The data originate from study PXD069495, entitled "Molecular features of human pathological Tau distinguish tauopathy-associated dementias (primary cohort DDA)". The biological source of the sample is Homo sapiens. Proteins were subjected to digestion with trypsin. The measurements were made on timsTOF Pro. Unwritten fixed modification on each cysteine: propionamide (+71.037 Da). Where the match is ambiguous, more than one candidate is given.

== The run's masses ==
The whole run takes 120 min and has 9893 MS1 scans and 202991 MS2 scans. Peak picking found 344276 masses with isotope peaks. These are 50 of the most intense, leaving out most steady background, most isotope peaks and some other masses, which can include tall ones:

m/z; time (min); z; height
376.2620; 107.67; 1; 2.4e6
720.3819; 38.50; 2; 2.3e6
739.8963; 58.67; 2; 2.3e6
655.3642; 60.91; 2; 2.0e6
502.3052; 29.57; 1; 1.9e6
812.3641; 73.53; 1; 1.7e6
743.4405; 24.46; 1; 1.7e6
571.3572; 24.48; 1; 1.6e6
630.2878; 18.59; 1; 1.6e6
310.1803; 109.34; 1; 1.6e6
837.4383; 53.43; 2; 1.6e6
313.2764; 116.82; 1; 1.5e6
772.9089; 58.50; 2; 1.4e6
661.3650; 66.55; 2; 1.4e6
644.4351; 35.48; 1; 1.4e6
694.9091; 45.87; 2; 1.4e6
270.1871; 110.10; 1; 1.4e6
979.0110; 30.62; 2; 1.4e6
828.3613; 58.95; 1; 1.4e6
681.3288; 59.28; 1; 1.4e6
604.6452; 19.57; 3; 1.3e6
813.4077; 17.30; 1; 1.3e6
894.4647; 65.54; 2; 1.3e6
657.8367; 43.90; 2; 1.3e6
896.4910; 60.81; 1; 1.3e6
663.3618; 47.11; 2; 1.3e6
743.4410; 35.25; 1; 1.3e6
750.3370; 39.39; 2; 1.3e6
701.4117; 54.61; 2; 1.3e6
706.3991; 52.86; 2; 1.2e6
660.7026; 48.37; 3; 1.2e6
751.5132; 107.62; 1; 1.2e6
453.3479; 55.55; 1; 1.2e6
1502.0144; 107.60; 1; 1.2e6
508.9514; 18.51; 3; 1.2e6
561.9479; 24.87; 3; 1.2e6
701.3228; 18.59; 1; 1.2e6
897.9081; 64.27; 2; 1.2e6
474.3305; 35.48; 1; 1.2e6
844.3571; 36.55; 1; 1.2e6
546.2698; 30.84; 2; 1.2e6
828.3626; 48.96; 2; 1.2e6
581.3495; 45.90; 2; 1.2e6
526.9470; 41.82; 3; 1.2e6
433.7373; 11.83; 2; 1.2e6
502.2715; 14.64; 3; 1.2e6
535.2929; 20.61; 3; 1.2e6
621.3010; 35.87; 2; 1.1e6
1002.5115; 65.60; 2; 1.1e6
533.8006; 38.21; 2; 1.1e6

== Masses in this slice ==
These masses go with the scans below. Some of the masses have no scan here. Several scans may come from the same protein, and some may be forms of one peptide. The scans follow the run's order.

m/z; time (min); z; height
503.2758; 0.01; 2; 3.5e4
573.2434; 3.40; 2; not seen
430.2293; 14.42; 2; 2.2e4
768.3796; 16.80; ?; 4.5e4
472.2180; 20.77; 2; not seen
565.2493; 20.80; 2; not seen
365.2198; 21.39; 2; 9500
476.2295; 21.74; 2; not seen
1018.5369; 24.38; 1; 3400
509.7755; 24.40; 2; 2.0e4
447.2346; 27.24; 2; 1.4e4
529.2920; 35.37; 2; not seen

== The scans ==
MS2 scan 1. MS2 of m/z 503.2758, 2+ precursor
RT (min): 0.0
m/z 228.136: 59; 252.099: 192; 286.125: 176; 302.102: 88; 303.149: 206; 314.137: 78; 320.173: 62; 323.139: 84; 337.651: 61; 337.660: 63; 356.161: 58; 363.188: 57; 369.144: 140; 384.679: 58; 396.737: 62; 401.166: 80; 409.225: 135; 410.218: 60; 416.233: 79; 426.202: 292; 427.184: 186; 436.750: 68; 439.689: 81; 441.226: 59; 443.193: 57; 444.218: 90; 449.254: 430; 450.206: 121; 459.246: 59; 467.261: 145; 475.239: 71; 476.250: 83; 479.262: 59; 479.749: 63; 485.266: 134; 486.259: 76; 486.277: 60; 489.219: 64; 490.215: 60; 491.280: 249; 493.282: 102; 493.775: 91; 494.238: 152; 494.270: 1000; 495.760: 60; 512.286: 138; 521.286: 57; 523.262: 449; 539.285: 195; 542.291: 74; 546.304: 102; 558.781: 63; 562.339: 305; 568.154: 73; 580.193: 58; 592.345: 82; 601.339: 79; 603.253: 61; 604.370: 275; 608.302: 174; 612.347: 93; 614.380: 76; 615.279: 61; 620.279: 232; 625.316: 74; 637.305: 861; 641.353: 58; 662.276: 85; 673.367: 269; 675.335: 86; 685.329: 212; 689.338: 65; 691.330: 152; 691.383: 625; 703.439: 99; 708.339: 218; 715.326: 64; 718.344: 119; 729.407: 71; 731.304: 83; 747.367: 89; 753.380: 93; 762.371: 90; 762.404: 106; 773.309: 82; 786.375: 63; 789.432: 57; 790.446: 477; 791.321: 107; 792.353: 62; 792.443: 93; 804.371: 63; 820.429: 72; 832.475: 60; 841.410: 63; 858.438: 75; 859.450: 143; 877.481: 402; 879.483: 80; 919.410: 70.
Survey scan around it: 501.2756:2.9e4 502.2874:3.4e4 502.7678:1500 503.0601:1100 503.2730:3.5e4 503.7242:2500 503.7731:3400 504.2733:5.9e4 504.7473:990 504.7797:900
Peaks accounted for:
prec-H2O 2+: 494.270
y5: 691.383
y6: 790.446
y3: 449.254
y7: 877.481
y4: 562.339
b4-H2O: 426.202
y5-H2O: 673.367
b5-H2O: 539.285
b4-NH3: 427.184
int(LCK): 416.233
Putative peptide: QSVELCKK
Probability: 99%
From: Clathrin heavy chain 1 (CLTC, Q00610) (or a close relative)

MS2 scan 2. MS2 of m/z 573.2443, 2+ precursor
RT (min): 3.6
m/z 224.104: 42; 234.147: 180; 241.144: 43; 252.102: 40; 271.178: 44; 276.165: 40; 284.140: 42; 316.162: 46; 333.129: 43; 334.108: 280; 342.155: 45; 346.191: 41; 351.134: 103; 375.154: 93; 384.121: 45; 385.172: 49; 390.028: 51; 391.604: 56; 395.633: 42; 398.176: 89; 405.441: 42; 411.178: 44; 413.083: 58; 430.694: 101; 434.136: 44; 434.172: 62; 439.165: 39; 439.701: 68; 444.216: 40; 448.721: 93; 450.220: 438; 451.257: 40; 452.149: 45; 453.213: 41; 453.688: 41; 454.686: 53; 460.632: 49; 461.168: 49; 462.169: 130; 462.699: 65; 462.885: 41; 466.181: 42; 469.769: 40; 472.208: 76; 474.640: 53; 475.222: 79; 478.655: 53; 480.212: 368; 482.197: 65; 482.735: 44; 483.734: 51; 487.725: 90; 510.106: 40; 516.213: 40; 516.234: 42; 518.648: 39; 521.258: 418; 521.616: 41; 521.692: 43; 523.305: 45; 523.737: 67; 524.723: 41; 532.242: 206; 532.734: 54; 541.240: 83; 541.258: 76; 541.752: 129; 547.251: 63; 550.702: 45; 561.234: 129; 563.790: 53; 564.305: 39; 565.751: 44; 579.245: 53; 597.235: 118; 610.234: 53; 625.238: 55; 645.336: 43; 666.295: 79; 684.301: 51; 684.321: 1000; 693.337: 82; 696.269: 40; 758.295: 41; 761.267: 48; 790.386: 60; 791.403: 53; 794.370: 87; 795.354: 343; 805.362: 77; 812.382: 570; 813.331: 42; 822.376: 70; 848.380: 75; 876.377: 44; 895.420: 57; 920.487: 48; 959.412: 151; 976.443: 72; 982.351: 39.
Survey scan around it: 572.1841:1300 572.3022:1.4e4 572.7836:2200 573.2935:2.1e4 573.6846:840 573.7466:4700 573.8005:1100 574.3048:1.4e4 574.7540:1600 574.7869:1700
Peaks accounted for:
y6: 684.321
y7: 812.382
y4: 450.220
y5: 521.258
y8 2+: 480.212
y7-NH3: 795.354
b3: 334.108
y2: 234.147
y8: 959.412
b4: 462.169
b5-CH4SO: 561.234
a5: 597.235
int(ASES): 375.154
y7-H2O: 794.370
a4: 434.172
y8-CH4SO: 895.420
b5: 625.238
b6: 696.269
int(M[Oxidation]QY): 439.165
b9-NH3: 982.351
Putative peptide: DAM[Oxidation]QYASESK
Probability: 99%
From: Clathrin heavy chain 1 (CLTC, Q00610)

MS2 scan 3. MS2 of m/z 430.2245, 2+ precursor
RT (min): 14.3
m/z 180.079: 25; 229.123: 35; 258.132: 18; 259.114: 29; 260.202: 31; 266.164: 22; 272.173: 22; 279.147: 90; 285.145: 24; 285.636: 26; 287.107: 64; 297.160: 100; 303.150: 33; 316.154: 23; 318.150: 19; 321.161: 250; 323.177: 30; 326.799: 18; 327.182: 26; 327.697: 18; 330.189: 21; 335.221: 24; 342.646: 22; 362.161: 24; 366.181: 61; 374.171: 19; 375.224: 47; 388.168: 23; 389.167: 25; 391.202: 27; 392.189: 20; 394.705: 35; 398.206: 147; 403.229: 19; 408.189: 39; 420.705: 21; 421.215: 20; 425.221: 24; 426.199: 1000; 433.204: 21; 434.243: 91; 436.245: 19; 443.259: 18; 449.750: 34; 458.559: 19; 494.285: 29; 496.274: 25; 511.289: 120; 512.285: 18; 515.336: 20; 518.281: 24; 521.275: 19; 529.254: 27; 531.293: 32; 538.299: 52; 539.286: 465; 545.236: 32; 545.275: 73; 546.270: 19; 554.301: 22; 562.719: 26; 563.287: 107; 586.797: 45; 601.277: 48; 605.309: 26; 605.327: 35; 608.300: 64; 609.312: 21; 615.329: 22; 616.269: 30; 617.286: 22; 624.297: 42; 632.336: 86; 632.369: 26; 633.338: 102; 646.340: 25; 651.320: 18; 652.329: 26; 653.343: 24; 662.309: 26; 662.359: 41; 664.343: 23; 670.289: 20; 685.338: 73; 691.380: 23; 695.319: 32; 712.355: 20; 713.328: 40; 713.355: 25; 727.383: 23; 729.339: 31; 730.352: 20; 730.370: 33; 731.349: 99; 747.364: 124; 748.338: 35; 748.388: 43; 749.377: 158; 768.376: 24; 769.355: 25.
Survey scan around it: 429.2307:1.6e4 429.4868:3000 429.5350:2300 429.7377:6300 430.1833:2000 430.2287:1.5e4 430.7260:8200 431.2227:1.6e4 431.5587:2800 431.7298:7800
Peaks accounted for:
b4: 426.199
b5: 539.286
y2: 321.161
a4: 398.206
a5: 511.289
y4: 563.287
b3: 297.160
y3: 434.243
b3-H2O: 279.147
y4-H2O: 545.275
a6: 685.338
y5: 662.359
b6: 713.328
b4-H2O: 408.189
y2-H2O: 303.150
b6-H2O: 695.319
b2-H2O: 180.079
y6-H2O: 713.355
prec-H2O 2+: 421.215
b5-H2O: 521.275
y4-NH3: 546.270
Putative peptide: QS[Dehydrated]VELCK
Probability: 70%
From: Clathrin heavy chain 1 (CLTC, Q00610) (or a close relative), if the peptide is right

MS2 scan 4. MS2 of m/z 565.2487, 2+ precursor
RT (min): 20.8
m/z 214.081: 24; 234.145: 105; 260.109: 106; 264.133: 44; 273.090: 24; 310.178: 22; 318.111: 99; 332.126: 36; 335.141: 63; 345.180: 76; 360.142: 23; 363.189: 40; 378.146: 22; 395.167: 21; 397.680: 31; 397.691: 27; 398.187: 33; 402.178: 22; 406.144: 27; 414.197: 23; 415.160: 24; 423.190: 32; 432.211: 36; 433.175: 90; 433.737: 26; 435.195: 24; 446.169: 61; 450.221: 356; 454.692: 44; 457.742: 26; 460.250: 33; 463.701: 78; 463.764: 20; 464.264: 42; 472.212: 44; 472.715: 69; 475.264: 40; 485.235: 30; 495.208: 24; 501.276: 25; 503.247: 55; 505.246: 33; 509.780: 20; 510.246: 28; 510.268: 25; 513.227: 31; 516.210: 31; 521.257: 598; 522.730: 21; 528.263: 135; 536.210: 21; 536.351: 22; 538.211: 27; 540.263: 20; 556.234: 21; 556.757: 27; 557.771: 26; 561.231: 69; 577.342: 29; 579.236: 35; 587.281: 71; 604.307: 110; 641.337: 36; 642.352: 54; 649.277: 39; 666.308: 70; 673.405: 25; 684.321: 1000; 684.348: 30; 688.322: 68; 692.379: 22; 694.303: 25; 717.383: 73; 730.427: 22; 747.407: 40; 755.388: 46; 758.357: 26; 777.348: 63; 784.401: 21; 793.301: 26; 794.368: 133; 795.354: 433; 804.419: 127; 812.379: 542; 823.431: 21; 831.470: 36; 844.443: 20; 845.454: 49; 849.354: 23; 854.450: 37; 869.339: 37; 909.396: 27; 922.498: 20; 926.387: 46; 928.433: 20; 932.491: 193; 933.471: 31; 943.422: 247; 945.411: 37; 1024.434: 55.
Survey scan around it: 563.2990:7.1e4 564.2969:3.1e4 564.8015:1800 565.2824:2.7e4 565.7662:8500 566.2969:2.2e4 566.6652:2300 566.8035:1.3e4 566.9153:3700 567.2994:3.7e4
Compared with scan 2, the neutral mass is about 15.99 Da lighter. The peaks in common include that scan's y2, y4, y5, y6 and y7. Moved by the same mass, divided by the ion's charge: scan 2's b3 to 318.111, b4 to 446.169, y8 to 943.422, y8 2+ to 472.212.
Peaks accounted for:
y6: 684.321
y5: 521.257
y7: 812.379
y7-NH3: 795.354
y4: 450.221
y8: 943.422
y7-H2O: 794.368
int(MQ): 260.109
y2: 234.145
b3: 318.111
y8-NH3 2+: 463.701
y3-H2O: 345.180
y6-H2O: 666.308
b4: 446.169
y5-H2O: 503.247
y8-NH3: 926.387
y8 2+: 472.212
y3: 363.189
y4-H2O: 432.211
y7-H2O 2+: 397.691
Putative peptide: DAMQYASESK
Probability: 99%
From: Clathrin heavy chain 1 (CLTC, Q00610)

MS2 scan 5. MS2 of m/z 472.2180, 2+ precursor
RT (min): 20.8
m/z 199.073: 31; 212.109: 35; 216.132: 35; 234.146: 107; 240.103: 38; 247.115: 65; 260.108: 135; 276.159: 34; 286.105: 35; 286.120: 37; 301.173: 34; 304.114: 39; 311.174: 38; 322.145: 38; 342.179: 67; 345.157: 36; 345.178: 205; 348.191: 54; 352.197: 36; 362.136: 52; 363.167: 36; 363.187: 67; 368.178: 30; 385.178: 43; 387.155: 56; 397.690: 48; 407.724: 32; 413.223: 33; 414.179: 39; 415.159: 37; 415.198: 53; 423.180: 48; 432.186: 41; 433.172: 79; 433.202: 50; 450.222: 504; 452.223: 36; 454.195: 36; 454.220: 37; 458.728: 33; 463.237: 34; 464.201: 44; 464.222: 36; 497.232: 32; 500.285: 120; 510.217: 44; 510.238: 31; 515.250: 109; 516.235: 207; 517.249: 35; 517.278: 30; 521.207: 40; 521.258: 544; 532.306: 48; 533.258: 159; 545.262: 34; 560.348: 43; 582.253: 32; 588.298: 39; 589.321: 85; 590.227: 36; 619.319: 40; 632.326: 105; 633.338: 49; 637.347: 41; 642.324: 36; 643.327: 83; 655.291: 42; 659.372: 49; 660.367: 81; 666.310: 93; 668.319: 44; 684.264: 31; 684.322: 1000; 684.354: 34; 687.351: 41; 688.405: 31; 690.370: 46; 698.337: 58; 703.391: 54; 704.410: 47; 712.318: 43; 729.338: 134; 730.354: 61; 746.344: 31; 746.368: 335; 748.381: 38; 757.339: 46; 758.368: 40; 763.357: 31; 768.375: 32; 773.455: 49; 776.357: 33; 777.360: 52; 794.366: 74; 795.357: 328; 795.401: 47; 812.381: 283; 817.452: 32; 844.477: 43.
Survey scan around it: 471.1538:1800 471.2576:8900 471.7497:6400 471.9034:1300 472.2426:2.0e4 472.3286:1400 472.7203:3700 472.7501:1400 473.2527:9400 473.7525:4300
Against scan 4, the neutral mass is about 186.06 Da lighter. The peaks in common include scan 4's y2, y3, y4, y5, y6 and y7. Moved by the same mass: that scan's b4 to 260.108 (b2 here).
Peaks accounted for:
y6: 684.322
y5: 521.258
y4: 450.222
y7-NH3: 795.357
y7: 812.381
y3-H2O: 345.178
b2: 260.108
y2: 234.146
y6-H2O: 666.310
y7-H2O: 794.366
y3: 363.187
y7-H2O 2+: 397.690
int(SES): 304.114
int(QYA): 363.167
int(SES-H2O): 286.105
Putative peptide: MQYASESK
Probability: 99%
From: Clathrin heavy chain 1 (CLTC, Q00610)

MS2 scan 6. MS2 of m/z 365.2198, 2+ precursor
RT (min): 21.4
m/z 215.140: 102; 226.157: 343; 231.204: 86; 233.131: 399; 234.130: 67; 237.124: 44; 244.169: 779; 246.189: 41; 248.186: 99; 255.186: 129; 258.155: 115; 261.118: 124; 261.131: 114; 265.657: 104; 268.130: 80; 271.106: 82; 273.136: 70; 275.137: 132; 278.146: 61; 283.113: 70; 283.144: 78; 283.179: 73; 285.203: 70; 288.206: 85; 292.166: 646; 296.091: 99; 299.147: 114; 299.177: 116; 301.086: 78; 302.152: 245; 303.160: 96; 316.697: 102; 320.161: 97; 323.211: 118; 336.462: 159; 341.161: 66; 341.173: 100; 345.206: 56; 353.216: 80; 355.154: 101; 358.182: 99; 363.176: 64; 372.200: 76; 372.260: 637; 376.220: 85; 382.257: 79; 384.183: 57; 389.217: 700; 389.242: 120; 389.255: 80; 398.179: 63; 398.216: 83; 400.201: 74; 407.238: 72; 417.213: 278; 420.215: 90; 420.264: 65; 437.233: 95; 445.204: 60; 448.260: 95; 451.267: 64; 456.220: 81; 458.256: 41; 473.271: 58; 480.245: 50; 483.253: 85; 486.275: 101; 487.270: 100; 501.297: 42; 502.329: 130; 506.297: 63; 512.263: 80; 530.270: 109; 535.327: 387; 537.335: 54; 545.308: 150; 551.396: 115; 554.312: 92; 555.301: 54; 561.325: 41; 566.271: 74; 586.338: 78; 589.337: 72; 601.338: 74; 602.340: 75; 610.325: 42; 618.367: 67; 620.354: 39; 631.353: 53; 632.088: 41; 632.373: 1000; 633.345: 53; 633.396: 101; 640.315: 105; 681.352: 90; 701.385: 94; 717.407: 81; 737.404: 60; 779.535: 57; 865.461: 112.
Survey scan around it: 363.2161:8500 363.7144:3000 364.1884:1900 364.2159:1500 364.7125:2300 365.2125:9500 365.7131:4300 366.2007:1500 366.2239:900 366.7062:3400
Peaks accounted for:
y6: 632.373
y2: 244.169
b4: 389.217
b3: 292.166
y5: 535.327
y2-H2O: 226.157
y3-H2O: 323.211
y6 2+: 316.697
b5: 486.275
y4-H2O: 420.264
Putative peptide: PPPPPPK
Probability: 85%
From: Stress-induced-phosphoprotein 1 (STIP1, P31948) (or a close relative)

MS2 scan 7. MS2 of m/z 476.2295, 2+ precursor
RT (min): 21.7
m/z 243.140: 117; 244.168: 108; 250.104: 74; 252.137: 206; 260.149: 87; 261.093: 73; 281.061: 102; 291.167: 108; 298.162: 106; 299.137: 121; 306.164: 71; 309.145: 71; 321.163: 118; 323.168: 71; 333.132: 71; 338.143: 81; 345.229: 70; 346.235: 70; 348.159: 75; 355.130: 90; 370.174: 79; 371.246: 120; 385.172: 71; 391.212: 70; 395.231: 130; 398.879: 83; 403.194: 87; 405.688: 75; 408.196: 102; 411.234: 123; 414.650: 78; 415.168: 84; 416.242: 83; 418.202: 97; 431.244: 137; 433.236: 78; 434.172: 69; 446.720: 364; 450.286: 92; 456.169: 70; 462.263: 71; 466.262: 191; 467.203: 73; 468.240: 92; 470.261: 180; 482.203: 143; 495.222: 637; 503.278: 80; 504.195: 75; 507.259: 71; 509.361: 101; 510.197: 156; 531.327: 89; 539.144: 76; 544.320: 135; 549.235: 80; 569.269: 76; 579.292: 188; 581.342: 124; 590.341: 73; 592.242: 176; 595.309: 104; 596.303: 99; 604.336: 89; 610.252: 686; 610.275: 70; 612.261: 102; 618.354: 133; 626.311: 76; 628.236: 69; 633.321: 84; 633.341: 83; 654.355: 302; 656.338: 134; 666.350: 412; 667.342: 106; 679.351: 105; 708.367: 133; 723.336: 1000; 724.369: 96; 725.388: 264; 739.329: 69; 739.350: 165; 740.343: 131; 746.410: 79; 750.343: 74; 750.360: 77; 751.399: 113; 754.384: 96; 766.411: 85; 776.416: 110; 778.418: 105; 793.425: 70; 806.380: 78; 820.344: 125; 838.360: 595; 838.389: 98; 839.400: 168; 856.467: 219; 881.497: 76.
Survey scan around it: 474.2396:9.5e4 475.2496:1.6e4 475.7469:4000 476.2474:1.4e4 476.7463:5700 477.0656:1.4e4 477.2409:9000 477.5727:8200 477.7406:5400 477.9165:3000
Peaks accounted for:
y6: 723.336
y5: 610.252
y4: 495.222
y7: 838.360
y5-H2O: 592.242
y7-H2O: 820.344
y2: 321.163
y3: 408.196
Putative peptide: LDLDSSCK
Probability: 99%
From: Stress-induced-phosphoprotein 1 (STIP1, P31948)

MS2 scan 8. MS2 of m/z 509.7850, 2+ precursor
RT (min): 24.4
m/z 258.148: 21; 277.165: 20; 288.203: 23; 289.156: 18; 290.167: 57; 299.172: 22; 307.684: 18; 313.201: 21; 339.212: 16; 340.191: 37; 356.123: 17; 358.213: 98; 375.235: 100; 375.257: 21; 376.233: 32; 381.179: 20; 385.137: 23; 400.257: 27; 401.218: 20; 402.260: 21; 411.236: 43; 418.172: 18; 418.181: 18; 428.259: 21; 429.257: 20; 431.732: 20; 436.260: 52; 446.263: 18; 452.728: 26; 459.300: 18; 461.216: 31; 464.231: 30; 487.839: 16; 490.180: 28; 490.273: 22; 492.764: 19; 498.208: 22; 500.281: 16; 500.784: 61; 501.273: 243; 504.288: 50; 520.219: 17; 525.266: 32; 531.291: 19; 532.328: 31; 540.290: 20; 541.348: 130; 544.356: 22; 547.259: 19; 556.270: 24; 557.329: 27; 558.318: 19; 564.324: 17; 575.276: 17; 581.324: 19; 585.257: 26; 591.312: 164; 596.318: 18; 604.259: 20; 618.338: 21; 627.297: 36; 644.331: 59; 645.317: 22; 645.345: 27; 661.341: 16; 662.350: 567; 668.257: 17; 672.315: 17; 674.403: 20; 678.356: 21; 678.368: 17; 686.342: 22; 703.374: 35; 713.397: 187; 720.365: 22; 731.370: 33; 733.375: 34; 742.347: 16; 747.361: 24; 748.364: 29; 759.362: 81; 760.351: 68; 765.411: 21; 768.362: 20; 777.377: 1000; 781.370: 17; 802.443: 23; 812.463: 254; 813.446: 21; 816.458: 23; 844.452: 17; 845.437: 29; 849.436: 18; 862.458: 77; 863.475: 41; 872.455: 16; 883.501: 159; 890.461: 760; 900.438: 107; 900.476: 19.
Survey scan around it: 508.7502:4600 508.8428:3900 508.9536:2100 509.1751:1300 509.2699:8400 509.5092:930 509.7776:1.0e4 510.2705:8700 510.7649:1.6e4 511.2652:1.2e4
Peaks accounted for:
y7: 777.377
y8: 890.461
y6: 662.350
prec-NH3 2+: 501.273
y5: 591.312
y3: 375.235
y3-NH3: 358.213
y7-H2O: 759.362
y7-NH3: 760.351
prec-H2O 2+: 500.784
b6: 644.331
y4: 504.288
b3-NH3: 340.191
b6-NH3: 627.297
b7: 731.370
y2: 288.203
y6-NH3: 645.317
b5 2+: 258.148
b8: 844.452
y8-H2O: 872.455
Putative peptide: KLDASESLR
Probability: 99%
From: Clathrin heavy chain 1 (CLTC, Q00610)

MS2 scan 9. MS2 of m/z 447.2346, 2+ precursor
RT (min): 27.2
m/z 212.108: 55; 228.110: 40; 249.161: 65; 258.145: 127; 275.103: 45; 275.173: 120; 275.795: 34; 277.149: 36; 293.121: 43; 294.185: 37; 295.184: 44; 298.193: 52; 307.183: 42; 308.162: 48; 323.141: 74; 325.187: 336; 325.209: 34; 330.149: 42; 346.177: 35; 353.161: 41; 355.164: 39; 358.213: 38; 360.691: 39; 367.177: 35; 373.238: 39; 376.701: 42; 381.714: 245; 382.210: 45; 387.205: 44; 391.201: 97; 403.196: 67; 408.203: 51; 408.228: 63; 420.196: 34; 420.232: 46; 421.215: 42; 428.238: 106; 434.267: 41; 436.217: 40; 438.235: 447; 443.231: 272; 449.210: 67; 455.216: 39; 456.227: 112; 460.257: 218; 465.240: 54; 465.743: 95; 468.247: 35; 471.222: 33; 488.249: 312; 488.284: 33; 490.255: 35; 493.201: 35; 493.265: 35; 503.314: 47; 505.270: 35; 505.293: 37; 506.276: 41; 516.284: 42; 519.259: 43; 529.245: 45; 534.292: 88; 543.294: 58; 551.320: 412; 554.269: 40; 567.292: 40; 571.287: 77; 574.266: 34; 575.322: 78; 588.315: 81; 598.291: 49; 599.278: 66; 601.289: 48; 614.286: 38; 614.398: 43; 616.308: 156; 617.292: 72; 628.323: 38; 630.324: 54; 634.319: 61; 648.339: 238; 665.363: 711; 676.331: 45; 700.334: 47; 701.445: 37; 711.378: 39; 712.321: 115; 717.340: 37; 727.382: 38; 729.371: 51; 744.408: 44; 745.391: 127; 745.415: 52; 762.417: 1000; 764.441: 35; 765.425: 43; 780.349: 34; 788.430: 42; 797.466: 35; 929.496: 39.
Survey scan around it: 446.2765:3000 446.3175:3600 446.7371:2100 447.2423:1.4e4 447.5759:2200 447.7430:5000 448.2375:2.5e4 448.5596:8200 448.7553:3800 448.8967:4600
Peaks accounted for:
y6: 762.417
y5: 665.363
y3: 438.235
y4: 551.320
int(PNL): 325.187
int(PNLY): 488.249
y6 2+: 381.714
y5-NH3: 648.339
int(PNLYQ): 616.308
y2-NH3: 258.145
y6-NH3: 745.391
y2: 275.173
b4: 456.227
int(NLY): 391.201
y4-NH3: 534.292
int(NLYQ): 519.259
Putative peptide: MPNLYQK
Probability: 99%
From: Stress-induced-phosphoprotein 1 (STIP1, P31948)

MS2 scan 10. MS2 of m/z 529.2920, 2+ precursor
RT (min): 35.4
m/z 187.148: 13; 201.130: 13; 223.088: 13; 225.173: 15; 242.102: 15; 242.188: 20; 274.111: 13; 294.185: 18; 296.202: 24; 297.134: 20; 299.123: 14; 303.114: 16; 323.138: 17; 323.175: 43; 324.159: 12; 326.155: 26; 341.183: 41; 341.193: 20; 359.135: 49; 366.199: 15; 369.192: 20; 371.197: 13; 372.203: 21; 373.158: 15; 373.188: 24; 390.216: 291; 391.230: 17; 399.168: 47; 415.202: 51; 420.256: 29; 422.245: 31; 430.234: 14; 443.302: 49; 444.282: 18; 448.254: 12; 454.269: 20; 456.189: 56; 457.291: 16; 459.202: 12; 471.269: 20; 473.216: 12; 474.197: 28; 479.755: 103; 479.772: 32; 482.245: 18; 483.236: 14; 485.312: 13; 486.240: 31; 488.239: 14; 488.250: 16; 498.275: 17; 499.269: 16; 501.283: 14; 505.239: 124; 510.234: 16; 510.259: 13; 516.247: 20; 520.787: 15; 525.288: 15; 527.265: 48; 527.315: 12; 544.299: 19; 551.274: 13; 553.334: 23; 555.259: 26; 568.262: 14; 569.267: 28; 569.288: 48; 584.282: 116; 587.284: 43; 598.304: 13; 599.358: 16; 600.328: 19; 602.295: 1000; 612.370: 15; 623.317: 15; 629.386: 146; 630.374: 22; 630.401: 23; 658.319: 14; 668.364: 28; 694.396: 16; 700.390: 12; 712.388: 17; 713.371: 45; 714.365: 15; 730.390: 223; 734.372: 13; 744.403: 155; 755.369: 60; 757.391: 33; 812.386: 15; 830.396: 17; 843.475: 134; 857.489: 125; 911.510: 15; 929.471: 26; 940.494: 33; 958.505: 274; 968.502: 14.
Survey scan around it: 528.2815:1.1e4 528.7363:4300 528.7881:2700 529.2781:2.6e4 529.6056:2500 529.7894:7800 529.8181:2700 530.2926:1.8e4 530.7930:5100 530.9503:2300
Peaks accounted for:
y5: 602.295
y3: 390.216
y8: 958.505
y6: 730.390
y7: 843.475
y4: 505.239
y5-H2O: 584.282
y8 2+: 479.755
int(PDWG): 456.189
int(DWG): 359.135
int(KPDW): 527.265
int(PDW): 399.168
y6-NH3: 713.371
int(KPD): 341.183
y8-H2O: 940.494
y7 2+: 422.245
b6: 668.364
y3-NH3: 373.188
b5: 553.334
y3-H2O: 372.203
int(DLKP): 454.269
int(LK): 242.188
Putative peptide: VDLKPDWGK
Probability: 99%
From: Stress-induced-phosphoprotein 1 (STIP1, P31948)

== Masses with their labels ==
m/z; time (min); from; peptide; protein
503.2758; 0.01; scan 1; QSVELCKK; CLTC (or a close relative)
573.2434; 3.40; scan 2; DAM[Oxidation]QYASESK; CLTC
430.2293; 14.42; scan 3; QS[Dehydrated]VELCK (uncertain); CLTC (or a close relative), if the peptide is right
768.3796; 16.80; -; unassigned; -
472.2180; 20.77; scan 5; MQYASESK; CLTC
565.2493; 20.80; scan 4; DAMQYASESK; CLTC
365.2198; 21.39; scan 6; PPPPPPK; STIP1 (or a close relative)
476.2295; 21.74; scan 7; LDLDSSCK; STIP1
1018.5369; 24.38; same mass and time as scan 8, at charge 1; KLDASESLR; CLTC
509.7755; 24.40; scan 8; KLDASESLR; CLTC
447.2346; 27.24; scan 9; MPNLYQK; STIP1
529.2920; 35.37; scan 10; VDLKPDWGK; STIP1

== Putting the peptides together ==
- Scans 1, 2, 4, 5 and 8: 4 peptides of Clathrin heavy chain 1 (CLTC, Q00610). These scans cover residues 1523-1530, 1536-1545 and 1612-1620 of its 1675 residues. 1 of the peptides could also come from a close relative. Scan 3 may belong here too.
- Scans 6, 7, 9 and 10: 4 peptides of Stress-induced-phosphoprotein 1 (STIP1, P31948). These scans cover residues 65-73, 130-136, 200-206 and 455-462 of its 543 residues. 1 of the peptides could also come from a close relative.